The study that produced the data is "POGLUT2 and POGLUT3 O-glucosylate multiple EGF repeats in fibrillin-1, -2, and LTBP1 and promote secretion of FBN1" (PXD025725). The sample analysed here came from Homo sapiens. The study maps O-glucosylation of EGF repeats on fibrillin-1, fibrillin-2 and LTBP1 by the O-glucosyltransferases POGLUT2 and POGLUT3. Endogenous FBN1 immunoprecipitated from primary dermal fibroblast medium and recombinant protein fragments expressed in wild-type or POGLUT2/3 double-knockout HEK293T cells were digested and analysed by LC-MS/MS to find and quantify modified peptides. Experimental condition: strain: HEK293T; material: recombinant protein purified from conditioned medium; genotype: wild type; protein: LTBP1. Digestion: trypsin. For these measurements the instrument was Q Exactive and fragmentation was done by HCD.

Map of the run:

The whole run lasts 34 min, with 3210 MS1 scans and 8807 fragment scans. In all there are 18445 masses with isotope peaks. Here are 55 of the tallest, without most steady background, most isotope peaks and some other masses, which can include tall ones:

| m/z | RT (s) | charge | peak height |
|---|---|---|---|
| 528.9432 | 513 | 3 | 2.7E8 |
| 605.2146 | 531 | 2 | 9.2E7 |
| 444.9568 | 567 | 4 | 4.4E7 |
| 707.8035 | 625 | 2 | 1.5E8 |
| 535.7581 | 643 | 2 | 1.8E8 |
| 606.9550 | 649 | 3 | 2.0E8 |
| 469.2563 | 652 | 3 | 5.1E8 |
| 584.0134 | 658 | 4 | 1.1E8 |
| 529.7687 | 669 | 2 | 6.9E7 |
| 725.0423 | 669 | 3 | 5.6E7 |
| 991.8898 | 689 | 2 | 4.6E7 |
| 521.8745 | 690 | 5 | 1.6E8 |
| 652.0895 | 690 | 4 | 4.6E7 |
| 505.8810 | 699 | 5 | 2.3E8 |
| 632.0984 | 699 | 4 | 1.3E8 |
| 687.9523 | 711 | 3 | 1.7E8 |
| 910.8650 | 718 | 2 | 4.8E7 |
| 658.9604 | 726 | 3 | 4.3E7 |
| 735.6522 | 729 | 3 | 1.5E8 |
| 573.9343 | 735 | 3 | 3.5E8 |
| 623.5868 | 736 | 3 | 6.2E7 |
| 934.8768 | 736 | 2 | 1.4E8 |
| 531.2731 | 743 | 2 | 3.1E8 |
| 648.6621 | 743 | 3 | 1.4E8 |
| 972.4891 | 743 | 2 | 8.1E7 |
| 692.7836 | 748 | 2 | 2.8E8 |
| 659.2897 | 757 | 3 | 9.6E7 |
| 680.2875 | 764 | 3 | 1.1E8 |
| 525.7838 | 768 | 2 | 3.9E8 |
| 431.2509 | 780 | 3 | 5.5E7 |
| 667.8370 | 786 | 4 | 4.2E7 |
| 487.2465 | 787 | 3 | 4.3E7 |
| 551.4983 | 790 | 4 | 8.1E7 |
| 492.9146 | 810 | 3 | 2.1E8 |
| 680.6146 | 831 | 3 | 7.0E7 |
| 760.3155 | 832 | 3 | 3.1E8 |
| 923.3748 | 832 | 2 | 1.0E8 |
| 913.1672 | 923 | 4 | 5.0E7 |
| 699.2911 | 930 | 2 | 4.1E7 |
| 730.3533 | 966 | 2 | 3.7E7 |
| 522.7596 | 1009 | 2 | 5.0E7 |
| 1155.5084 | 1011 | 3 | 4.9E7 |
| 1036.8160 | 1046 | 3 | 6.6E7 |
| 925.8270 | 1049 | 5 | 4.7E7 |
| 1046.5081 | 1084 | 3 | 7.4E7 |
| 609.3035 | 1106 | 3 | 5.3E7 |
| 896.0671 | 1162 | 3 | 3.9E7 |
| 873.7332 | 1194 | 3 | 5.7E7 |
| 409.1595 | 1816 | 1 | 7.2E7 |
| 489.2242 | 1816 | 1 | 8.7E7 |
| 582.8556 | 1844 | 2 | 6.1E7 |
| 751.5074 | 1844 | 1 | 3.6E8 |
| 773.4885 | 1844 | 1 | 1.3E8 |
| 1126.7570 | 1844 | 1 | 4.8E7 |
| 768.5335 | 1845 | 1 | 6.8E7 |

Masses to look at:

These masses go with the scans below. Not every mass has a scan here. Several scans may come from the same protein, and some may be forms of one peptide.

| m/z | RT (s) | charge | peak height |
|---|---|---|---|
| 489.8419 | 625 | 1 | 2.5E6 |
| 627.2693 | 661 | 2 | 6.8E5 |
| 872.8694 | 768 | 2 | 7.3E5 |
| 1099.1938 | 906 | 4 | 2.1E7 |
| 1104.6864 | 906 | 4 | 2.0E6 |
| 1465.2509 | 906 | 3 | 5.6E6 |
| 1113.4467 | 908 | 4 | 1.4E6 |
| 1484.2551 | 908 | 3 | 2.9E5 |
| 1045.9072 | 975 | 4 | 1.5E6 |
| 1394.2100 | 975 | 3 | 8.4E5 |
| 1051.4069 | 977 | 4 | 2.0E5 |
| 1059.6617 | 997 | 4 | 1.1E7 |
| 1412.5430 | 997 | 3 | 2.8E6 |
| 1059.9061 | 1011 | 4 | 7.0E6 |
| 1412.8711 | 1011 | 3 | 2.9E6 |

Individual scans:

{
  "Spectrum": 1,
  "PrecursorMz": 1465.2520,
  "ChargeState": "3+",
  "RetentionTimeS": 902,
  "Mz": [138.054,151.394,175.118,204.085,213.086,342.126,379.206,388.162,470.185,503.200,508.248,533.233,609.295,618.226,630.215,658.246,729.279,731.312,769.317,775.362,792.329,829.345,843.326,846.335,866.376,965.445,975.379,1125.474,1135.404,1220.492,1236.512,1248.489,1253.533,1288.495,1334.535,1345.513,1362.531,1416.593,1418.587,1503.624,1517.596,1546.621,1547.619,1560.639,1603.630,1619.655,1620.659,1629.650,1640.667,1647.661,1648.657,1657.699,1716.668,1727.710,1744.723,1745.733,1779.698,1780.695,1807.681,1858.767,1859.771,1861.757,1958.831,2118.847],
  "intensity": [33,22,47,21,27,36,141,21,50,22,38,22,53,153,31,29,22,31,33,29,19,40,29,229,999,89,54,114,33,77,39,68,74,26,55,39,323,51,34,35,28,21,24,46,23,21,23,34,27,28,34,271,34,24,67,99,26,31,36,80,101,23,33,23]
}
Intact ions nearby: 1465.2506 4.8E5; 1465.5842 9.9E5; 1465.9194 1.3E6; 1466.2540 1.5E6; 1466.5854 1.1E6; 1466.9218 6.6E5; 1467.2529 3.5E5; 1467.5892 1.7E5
Assigned peaks:
175.12 y1 +R
379.21 y3 +GF
508.25 y4 +E
609.30 y5 +T
769.32 y6 +C(cam)
866.38 y7 +P
965.45 y8 +V
1125.47 y9 +C(cam)
1253.53 y10 +Q
1416.59 y11 +Y
1503.62 y12 +S
1560.64 y13 +G
1657.70 y14 +P
829.35 y14^2
1744.72 y15 +S
1858.77 y16 +N
503.20 b4
618.23 b5 +D
731.31 b6 +I
846.34 b7 +D
975.38 b8 +E
1135.40 b9 +C(cam)
1248.49 b10 +L
1362.53 b11 +N
1546.62 b13 +PS
1647.66 b14 +T
1807.68 b15 +C(cam)
1236.51 y10-NH3
1640.67 y14-NH3
1727.71 y15-NH3
1345.51 b11-NH3
1629.65 b14-H2O
1220.49 a10
1334.54 a11
1779.70 a15
213.09 int PD
342.13 int PDE
388.16 int C(cam)LN
470.19 int PDEQ
533.23 int PGSYQ
630.22 int PDEQC(cam)
658.25 int PSTC(cam)PD
729.28 int PDEQC(cam)V
1547.62 b13 13C
1648.66 b14 13C
1745.73 y15 13C
1780.70 a15 13C
1859.77 y16 13C
Hits: {"GRC(cam)EDIDEC(cam)LNPSTC(cam)PDEQC(cam)VNSPGSYQC(cam)VPC(cam)TEGFR": "almost certain"}

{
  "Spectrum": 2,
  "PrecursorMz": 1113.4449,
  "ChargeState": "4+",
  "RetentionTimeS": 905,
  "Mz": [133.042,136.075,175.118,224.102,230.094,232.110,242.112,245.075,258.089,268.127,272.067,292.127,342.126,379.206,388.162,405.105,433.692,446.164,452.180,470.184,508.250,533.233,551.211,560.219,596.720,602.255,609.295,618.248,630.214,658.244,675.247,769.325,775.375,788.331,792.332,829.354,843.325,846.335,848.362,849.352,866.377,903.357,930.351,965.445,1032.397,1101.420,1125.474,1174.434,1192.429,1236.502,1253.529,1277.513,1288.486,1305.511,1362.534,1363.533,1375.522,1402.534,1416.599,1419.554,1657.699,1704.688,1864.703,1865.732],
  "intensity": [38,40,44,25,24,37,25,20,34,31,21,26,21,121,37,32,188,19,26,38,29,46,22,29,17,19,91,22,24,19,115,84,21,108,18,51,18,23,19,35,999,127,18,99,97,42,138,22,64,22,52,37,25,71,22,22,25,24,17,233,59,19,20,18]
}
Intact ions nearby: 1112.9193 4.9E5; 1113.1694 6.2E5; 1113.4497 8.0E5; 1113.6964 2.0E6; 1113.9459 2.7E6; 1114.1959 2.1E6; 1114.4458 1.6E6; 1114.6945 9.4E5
Compared with scan 1, this peptide measures about 57.02 Da heavier. Shared peaks include that scan's y6, y7, y8, y9, y10, y11, y14 and y14^2. Shifted by that mass: that scan's b4 to 560.22, b5 to 675.25, b6 to 788.33, b7 to 903.36, b8 to 1032.40.
Assigned peaks:
175.12 y1 +R
379.21 y3 +GF
508.25 y4 +E
609.30 y5 +T
769.33 y6 +C(cam)
866.38 y7 +P
433.69 y7^2
965.45 y8 +V
1125.47 y9 +C(cam)
1253.53 y10 +Q
1416.60 y11 +Y
1657.70 y14 +PGS
829.35 y14^2
560.22 b4
675.25 b5 +D
788.33 b6 +I
903.36 b7 +D
452.18 b7^2
1032.40 b8 +E
1192.43 b9 +C(cam)
596.72 b9^2
1305.51 b10 +L
1419.55 b11 +N
1704.69 b14 +PST
1864.70 b15 +C(cam)
848.36 y7-H2O
849.35 y7-NH3
1236.50 y10-NH3
1288.49 b10-NH3
1402.53 b11-NH3
1277.51 a10
224.10 int SPG-H2O
230.09 int C(cam)P-CO
242.11 int SPG
245.08 int ED
258.09 int C(cam)P
292.13 int YQ
342.13 int PDE
388.16 int C(cam)LN
405.11 int C(cam)ED
470.18 int PDEQ
533.23 int PGSYQ
630.21 int PDEQC(cam)
658.24 int PSTC(cam)PD
133.04 Imm-C(cam)
136.08 Imm-Y
Hits: {"(cam)-GRC(cam)EDIDEC(cam)LNPSTC(cam)PDEQC(cam)VNSPGSYQC(cam)VPC(cam)TEGFR": "more likely than not"}

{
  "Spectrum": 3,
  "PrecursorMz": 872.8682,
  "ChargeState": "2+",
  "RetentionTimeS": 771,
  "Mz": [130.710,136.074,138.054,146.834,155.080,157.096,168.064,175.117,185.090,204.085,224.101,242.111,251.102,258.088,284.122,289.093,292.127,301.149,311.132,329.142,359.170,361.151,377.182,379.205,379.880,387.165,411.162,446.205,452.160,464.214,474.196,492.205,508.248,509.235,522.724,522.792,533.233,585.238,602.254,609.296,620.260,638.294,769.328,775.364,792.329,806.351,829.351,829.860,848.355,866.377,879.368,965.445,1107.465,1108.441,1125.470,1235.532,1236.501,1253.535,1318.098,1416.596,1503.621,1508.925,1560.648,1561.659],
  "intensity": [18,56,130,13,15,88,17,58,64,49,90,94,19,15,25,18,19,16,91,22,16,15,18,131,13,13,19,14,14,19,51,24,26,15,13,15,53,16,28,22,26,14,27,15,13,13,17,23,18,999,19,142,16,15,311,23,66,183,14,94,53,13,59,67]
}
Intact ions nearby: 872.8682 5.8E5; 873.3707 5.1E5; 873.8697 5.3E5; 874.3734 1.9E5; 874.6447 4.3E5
Against scan 1, the neutral mass is about 2649.01 Da lighter. The peaks in common include that scan's y7, y8, y9, y10, y11, y12, y13 and y14^2.
Assigned peaks:
175.12 y1 +R
379.21 y3 +GF
508.25 y4 +E
609.30 y5 +T
769.33 y6 +C(cam)
866.38 y7 +P
965.45 y8 +V
1125.47 y9 +C(cam)
1253.54 y10 +Q
1416.60 y11 +Y
1503.62 y12 +S
1560.65 y13 +G
829.35 y14^2 +P
185.09 b2 +SP
242.11 b3 +G
329.14 b4 +S
492.21 b5 +Y
620.26 b6 +Q
879.37 b8 +C(cam)V
848.36 y7-H2O
1107.47 y9-H2O
1108.44 y9-NH3
1235.53 y10-H2O
1236.50 y10-NH3
224.10 b3-H2O
311.13 b4-H2O
474.20 b5-H2O
602.25 b6-H2O
157.10 a2
301.15 a4
155.08 int PG
251.10 int SY
258.09 int PC(cam)
289.09 int QC(cam)
292.13 int YQ
533.23 int PGSYQ
136.07 Imm-Y
829.86 y14^2 13C
1561.66 y13 13C
Hits: {"SPGSYQC(cam)VPC(cam)TEGFR": "almost certain"}

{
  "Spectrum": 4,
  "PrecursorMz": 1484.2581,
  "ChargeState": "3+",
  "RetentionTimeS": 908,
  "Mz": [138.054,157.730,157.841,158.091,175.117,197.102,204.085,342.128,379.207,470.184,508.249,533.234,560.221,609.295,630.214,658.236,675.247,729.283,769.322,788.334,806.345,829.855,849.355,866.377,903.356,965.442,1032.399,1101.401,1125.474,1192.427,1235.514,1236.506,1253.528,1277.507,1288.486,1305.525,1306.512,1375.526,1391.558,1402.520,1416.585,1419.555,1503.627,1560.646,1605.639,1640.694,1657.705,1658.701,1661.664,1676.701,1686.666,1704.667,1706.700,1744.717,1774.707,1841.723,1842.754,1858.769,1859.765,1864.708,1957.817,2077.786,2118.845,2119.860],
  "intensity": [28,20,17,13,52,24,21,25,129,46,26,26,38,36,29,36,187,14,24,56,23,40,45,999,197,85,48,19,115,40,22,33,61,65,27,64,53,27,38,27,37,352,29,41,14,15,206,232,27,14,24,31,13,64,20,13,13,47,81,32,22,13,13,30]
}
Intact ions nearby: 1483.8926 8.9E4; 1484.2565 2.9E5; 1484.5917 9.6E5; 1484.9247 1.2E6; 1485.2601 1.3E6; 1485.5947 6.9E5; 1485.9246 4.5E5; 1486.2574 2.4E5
Relative to scan 1, this peptide measures about 57.02 Da heavier. The peaks in common include scan 1's y9, y10, y11, y12, y13, y14, y15 and y16. Shifted by that mass: scan 1's b4 to 560.22, b5 to 675.25, b6 to 788.33, b7 to 903.36, b8 to 1032.40.
Assigned peaks:
175.12 y1 +R
379.21 y3 +GF
508.25 y4 +E
609.30 y5 +T
769.32 y6 +C(cam)
866.38 y7 +P
965.44 y8 +V
1125.47 y9 +C(cam)
1253.53 y10 +Q
1416.59 y11 +Y
1503.63 y12 +S
1560.65 y13 +G
1657.71 y14 +P
1744.72 y15 +S
1858.77 y16 +N
1774.71 y30^2
560.22 b4
675.25 b5 +D
788.33 b6 +I
903.36 b7 +D
1032.40 b8 +E
1192.43 b9 +C(cam)
1305.53 b10 +L
1419.56 b11 +N
1704.67 b14 +PST
1864.71 b15 +C(cam)
1841.72 b31^2
158.09 y1-NH3
849.36 y7-NH3
1235.51 y10-H2O
1236.51 y10-NH3
1288.49 b10-NH3
1402.52 b11-NH3
1686.67 b14-H2O
1391.56 a11
342.13 int PDE
470.18 int PDEQ
533.23 int PGSYQ
630.21 int PDEQC(cam)
729.28 int PDEQC(cam)V
1658.70 y14 13C
1859.77 y16 13C
Hits: {"(cam)-GRC(cam)EDIDEC(cam)LNPSTC(cam)PDEQC(cam)VNSPGSYQC(cam)VPC(cam)TEGFR": "about even", "GRC(cam)E(cam)DIDEC(cam)LNPSTC(cam)PDEQC(cam)VNSPGSYQC(cam)VPC(cam)TEGFR": "less likely"}

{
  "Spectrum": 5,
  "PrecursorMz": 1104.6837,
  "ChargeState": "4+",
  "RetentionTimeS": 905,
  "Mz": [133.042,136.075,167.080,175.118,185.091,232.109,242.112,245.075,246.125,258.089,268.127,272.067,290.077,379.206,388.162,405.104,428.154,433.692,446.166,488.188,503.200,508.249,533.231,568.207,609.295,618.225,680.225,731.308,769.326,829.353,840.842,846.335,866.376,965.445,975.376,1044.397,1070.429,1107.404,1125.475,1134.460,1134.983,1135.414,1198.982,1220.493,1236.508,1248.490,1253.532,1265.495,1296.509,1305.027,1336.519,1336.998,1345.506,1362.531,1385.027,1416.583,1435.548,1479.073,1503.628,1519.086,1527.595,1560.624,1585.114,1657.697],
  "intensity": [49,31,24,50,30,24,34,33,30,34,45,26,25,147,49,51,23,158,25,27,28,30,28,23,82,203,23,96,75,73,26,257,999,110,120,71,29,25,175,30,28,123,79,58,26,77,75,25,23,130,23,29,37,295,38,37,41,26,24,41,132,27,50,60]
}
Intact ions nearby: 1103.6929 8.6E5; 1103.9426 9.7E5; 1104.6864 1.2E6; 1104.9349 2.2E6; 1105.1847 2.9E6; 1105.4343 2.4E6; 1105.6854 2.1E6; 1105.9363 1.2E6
Assigned peaks: nothing assigned
Hits: no reliable match

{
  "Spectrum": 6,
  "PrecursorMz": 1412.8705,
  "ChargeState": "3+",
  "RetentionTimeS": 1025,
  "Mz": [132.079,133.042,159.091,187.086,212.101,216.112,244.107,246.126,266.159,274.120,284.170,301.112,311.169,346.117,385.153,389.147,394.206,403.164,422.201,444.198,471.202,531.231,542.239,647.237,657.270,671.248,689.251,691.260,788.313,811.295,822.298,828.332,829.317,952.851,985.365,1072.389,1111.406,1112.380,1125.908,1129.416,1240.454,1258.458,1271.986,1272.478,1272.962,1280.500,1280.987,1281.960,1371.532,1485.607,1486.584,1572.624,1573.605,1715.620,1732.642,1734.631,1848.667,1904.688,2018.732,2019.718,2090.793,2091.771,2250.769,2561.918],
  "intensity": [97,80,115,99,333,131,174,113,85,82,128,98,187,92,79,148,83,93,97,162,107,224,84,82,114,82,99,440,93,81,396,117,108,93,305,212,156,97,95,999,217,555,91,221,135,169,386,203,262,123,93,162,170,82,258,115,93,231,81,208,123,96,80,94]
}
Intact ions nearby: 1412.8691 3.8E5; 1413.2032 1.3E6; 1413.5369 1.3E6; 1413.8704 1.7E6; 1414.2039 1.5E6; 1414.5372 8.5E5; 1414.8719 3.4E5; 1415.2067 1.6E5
Assigned peaks:
284.17 y2 +HK
444.20 y3 +C(cam)
531.23 y4 +S
691.26 y5 +C(cam)
822.30 y6 +M
985.37 y7 +Y
1072.39 y8 +S
1129.42 y9 +G
1258.46 y10 +E
1371.53 y11 +L
1572.62 y13 +SN
1732.64 y14 +C(cam)
1904.69 y16 +GD
952.85 y16^2
2019.72 y17 +N(deam)
2250.77 y19 +C(cam)A
1125.91 y19^2
1280.99 y22^2 +PNV
244.11 b2 +GW
266.16 y2-H2O
1111.41 y9-H2O
1112.38 y9-NH3
1240.45 y10-H2O
1715.62 y14-NH3
1271.99 y22-H2O^2
1272.48 y22-NH3^2
216.11 a2
212.10 int PN
246.13 int C(cam)L-CO
274.12 int C(cam)L
311.17 int PNV
346.12 int GQC(cam)
385.15 int EC(cam)L-H2O
389.15 int C(cam)LD
403.16 int EC(cam)L
471.20 int PNVC(cam)
542.24 int PNVC(cam)A
133.04 Imm-C(cam)
159.09 Imm-W
Hits: {"GWNGQC(cam)LDVDEC(cam)LEPNVC(cam)AN(deam)GDC(cam)SNLEGSYMC(cam)SC(cam)HK": "highly likely"}

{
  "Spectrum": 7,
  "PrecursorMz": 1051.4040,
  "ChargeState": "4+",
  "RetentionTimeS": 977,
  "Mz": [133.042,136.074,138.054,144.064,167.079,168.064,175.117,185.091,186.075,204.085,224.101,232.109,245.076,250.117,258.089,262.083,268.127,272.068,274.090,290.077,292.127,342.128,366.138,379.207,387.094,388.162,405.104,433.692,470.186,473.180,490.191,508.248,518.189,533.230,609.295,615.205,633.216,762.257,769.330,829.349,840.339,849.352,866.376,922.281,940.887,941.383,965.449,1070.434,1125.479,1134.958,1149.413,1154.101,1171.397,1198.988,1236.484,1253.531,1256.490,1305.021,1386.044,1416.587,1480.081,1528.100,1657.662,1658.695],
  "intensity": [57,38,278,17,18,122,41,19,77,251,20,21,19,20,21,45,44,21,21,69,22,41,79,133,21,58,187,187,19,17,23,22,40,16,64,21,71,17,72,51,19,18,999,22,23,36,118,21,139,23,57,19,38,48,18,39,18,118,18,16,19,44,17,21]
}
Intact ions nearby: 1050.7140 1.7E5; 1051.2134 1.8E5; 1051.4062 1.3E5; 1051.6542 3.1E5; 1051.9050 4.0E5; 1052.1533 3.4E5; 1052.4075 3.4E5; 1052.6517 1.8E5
Assigned peaks: nothing assigned
Hits: unknown

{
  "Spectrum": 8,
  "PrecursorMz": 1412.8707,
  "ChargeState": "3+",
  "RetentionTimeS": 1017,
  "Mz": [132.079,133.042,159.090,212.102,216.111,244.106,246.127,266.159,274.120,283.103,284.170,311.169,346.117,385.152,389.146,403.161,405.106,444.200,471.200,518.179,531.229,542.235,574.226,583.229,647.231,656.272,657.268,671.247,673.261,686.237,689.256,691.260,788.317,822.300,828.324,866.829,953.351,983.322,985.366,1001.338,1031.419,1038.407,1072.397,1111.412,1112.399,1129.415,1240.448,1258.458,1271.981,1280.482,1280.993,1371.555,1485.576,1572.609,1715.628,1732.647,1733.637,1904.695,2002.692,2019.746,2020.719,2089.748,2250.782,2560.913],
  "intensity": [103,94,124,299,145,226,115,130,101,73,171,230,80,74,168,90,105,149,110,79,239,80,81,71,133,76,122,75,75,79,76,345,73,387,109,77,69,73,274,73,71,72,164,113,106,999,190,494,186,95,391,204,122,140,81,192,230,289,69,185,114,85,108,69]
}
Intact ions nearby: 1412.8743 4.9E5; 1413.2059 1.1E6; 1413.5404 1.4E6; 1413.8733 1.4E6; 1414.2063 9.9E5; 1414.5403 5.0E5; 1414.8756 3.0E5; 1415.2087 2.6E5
Same precursor as scan 6 and at about the same time. The peaks in common include scan 6's y9, y10, y11, y13, y14, y16, y19 and y22^2.
Assigned peaks:
284.17 y2 +HK
444.20 y3 +C(cam)
531.23 y4 +S
691.26 y5 +C(cam)
822.30 y6 +M
985.37 y7 +Y
1072.40 y8 +S
1129.42 y9 +G
1258.46 y10 +E
1371.56 y11 +L
1485.58 y12 +N
1572.61 y13 +S
1732.65 y14 +C(cam)
866.83 y14^2
1904.70 y16 +GD
2250.78 y19 +C(cam)AN(deam)
1280.99 y22^2 +PNV
244.11 b2 +GW
266.16 y2-H2O
1111.41 y9-H2O
1112.40 y9-NH3
1240.45 y10-H2O
1715.63 y14-NH3
2002.69 y17-NH3
1271.98 y22-H2O^2
686.24 b6-NH3
216.11 a2
212.10 int PN
246.13 int C(cam)L-CO
274.12 int C(cam)L
311.17 int PNV
346.12 int GQC(cam)
385.15 int EC(cam)L-H2O
389.15 int C(cam)LD
403.16 int EC(cam)L
405.11 int DEC(cam)
471.20 int PNVC(cam)
542.24 int PNVC(cam)A
133.04 Imm-C(cam)
159.09 Imm-W
1733.64 y14 13C
Hits: {"GWNGQC(cam)LDVDEC(cam)LEPNVC(cam)AN(deam)GDC(cam)SNLEGSYMC(cam)SC(cam)HK": "more likely than not", "GWN(deam)GQC(cam)LDVDEC(cam)LEPNVC(cam)ANGDC(cam)SNLEGSYMC(cam)SC(cam)HK": "less likely"}

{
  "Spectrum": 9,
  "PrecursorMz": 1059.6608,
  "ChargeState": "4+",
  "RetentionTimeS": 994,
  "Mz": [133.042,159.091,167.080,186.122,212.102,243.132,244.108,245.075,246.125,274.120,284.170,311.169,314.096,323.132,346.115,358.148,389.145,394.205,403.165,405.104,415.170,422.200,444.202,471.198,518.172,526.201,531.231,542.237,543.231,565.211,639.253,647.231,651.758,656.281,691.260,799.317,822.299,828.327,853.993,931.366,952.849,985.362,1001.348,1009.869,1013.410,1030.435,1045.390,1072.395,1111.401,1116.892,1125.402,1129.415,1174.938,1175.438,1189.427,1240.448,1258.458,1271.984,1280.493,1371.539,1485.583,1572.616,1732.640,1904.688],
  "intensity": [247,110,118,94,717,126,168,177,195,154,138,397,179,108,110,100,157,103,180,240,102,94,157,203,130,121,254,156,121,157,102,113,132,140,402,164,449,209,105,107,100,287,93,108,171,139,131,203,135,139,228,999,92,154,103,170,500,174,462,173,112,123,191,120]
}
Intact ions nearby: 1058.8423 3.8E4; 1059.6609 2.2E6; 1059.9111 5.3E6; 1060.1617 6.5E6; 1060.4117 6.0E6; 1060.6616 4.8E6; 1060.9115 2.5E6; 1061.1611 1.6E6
Compared with scan 6, this peptide measures about 0.98 Da lighter. Shared peaks include scan 6's y8, y9, y10, y11, y13, y14, y16 and y16^2. Shifted by that mass, divided by the ion's charge: that scan's y19^2 to 1125.40, y22^2 to 1280.49.
Assigned peaks:
284.17 y2 +HK
444.20 y3 +C(cam)
531.23 y4 +S
691.26 y5 +C(cam)
822.30 y6 +M
985.36 y7 +Y
1072.40 y8 +S
1129.42 y9 +G
565.21 y9^2
1258.46 y10 +E
1371.54 y11 +L
1485.58 y12 +N
1572.62 y13 +S
1732.64 y14 +C(cam)
1904.69 y16 +GD
952.85 y16^2
1009.87 y17^2 +N
1045.39 y18^2 +A
1125.40 y19^2 +C(cam)
1174.94 y20^2 +V
1280.49 y22^2 +PN
853.99 y22^3
244.11 b2 +GW
358.15 b3 +N
415.17 b4 +G
543.23 b5 +Q
931.37 b8 +C(cam)LD
1030.44 b9 +V
1111.40 y9-H2O
1240.45 y10-H2O
1001.35 y17-NH3^2
1116.89 y19-NH3^2
526.20 b5-NH3
799.32 b7-NH3
1013.41 b9-NH3
212.10 int PN
243.13 int LE
245.08 int DE
246.13 int C(cam)L-CO
274.12 int C(cam)L
311.17 int PNV
346.12 int GQC(cam)
389.15 int C(cam)LD
403.17 int EC(cam)L
405.10 int DEC(cam)
471.20 int PNVC(cam)
542.24 int PNVC(cam)A
656.28 int PNVC(cam)AN
133.04 Imm-C(cam)
159.09 Imm-W
1175.44 y20^2 13C
Hits: {"GWNGQC(cam)LDVDEC(cam)LEPNVC(cam)ANGDC(cam)SNLEGSYMC(cam)SC(cam)HK": "almost certain"}

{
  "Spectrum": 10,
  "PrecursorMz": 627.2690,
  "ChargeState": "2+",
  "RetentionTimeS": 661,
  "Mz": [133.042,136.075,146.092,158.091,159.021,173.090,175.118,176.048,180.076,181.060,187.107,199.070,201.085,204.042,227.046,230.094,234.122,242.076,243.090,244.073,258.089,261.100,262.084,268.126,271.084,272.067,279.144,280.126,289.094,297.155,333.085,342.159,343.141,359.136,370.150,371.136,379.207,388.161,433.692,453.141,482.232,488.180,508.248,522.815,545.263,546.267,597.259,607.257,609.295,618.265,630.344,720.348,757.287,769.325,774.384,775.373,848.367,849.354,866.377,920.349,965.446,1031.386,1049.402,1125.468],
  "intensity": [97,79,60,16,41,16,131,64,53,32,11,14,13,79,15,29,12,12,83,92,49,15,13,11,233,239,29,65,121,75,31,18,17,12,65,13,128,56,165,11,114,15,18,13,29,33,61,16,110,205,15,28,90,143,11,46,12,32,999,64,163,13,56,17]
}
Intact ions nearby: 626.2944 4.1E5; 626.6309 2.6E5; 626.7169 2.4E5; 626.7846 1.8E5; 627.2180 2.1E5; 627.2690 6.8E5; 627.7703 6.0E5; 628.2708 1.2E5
Relative to scan 3, the neutral mass is about 491.20 Da lighter. Recurring here: that scan's y1, y3, y4, y5, y6, y7, y8 and y9. Moved by the same mass: scan 3's b8 to 388.16 (b3 here).
Assigned peaks:
175.12 y1 +R
379.21 y3 +GF
508.25 y4 +E
609.30 y5 +T
769.33 y6 +C(cam)
866.38 y7 +P
433.69 y7^2
965.45 y8 +V
1125.47 y9 +C(cam)
289.09 b2 +QC(cam)
388.16 b3 +V
158.09 y1-NH3
848.37 y7-H2O
849.35 y7-NH3
271.08 b2-H2O
272.07 b2-NH3
370.15 b3-H2O
371.14 b3-NH3
261.10 a2
618.27 p-H2O^2
230.09 int PC(cam)-CO
244.07 int C(cam)T-H2O
258.09 int PC(cam)
262.08 int C(cam)T
359.14 int PC(cam)T
488.18 int PC(cam)TE
133.04 Imm-C(cam)
Hits: {"QC(cam)VPC(cam)TEGFR": "almost certain"}

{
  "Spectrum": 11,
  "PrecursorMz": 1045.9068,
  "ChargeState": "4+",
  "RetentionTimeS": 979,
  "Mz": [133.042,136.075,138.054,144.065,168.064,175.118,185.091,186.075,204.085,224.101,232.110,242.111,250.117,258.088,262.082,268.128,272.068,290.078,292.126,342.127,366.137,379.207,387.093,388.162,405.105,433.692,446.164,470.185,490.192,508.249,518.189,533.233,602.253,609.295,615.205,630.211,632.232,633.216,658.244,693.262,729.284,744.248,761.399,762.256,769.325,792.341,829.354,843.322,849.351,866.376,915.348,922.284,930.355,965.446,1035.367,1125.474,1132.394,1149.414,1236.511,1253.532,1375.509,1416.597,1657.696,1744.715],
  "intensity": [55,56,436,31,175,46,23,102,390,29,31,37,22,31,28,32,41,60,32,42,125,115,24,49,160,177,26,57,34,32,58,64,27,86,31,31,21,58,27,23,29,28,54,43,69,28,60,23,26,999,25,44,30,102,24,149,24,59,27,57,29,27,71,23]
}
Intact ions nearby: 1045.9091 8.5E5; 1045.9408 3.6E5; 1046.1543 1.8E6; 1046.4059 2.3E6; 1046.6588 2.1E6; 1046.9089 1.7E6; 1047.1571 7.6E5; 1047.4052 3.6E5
Relative to scan 1, the neutral mass is about 213.14 Da lighter. Shared peaks include that scan's y6, y7, y8, y9, y10, y11, y14 and y14^2. Shifted by that mass: that scan's b6 to 518.19 (b4 here), b8 to 762.26 (b6 here), b9 to 922.28 (b7 here), b10 to 1035.37 (b8 here), b11 to 1149.41 (b9 here).
Assigned peaks:
175.12 y1 +R
379.21 y3 +GF
508.25 y4 +E
609.30 y5 +T
769.33 y6 +C(cam)
866.38 y7 +P
433.69 y7^2
965.45 y8 +V
1125.47 y9 +C(cam)
1253.53 y10 +Q
1416.60 y11 +Y
1657.70 y14 +PGS
829.35 y14^2
290.08 b2 +C(cam)E
405.11 b3 +D
518.19 b4 +I
633.22 b5 +D
762.26 b6 +E
922.28 b7 +C(cam)
1035.37 b8 +L
1149.41 b9 +N
849.35 y7-NH3
1236.51 y10-NH3
272.07 b2-H2O
387.09 b3-H2O
615.21 b5-H2O
744.25 b6-H2O
1132.39 b9-NH3
133.04 a1
262.08 a2
490.19 a4
185.09 int PS
224.10 int SPG-H2O
242.11 int SPG
258.09 int C(cam)P
292.13 int YQ
342.13 int PDE
388.16 int C(cam)LN
446.16 int PSTC(cam)
470.19 int PDEQ
533.23 int PGSYQ
630.21 int PDEQC(cam)
658.24 int PSTC(cam)PD
693.26 int PGSYQC(cam)
729.28 int PDEQC(cam)V
136.08 Imm-Y
Hits: {"C(cam)EDIDEC(cam)LNPSTC(cam)PDEQC(cam)VNSPGSYQC(cam)VPC(cam)TEGFR": "almost certain"}

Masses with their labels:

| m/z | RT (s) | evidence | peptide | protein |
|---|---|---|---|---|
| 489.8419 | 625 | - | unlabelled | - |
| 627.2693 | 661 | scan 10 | QC(cam)VPC(cam)TEGFR | LTBP1 |
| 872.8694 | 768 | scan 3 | SPGSYQC(cam)VPC(cam)TEGFR | LTBP1 |
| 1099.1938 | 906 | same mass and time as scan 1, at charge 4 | GRC(cam)EDIDEC(cam)LNPSTC(cam)PDEQC(cam)VNSPGSYQC(cam)VPC(cam)TEGFR | LTBP1 |
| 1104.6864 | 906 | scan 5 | unlabelled | - |
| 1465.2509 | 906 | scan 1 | GRC(cam)EDIDEC(cam)LNPSTC(cam)PDEQC(cam)VNSPGSYQC(cam)VPC(cam)TEGFR | LTBP1 |
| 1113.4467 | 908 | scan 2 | (cam)-GRC(cam)EDIDEC(cam)LNPSTC(cam)PDEQC(cam)VNSPGSYQC(cam)VPC(cam)TEGFR (uncertain) | LTBP1, if the peptide is right |
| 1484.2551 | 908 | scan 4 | (cam)-GRC(cam)EDIDEC(cam)LNPSTC(cam)PDEQC(cam)VNSPGSYQC(cam)VPC(cam)TEGFR (uncertain) | LTBP1, if the peptide is right |
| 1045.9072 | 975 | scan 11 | C(cam)EDIDEC(cam)LNPSTC(cam)PDEQC(cam)VNSPGSYQC(cam)VPC(cam)TEGFR | LTBP1 |
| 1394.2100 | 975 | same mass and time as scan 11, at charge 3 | C(cam)EDIDEC(cam)LNPSTC(cam)PDEQC(cam)VNSPGSYQC(cam)VPC(cam)TEGFR | LTBP1 |
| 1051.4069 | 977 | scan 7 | unlabelled | - |
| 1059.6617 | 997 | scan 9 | GWNGQC(cam)LDVDEC(cam)LEPNVC(cam)ANGDC(cam)SNLEGSYMC(cam)SC(cam)HK | LTBP1 |
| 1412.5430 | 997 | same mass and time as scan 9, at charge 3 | GWNGQC(cam)LDVDEC(cam)LEPNVC(cam)ANGDC(cam)SNLEGSYMC(cam)SC(cam)HK | LTBP1 |
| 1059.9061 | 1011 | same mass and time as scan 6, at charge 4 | GWNGQC(cam)LDVDEC(cam)LEPNVC(cam)AN(deam)GDC(cam)SNLEGSYMC(cam)SC(cam)HK | LTBP1 |
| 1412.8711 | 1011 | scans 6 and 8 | GWNGQC(cam)LDVDEC(cam)LEPNVC(cam)AN(deam)GDC(cam)SNLEGSYMC(cam)SC(cam)HK | LTBP1 |

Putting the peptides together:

- Scans 1, 3, 6, 8, 9, 10 and 11: 5 peptides of Latent-transforming growth factor beta-binding protein 1 (LTBP1, Q14766). These scans cover residues 994-1066 of its 1721 residues. Scans 2 and 4 may belong here too.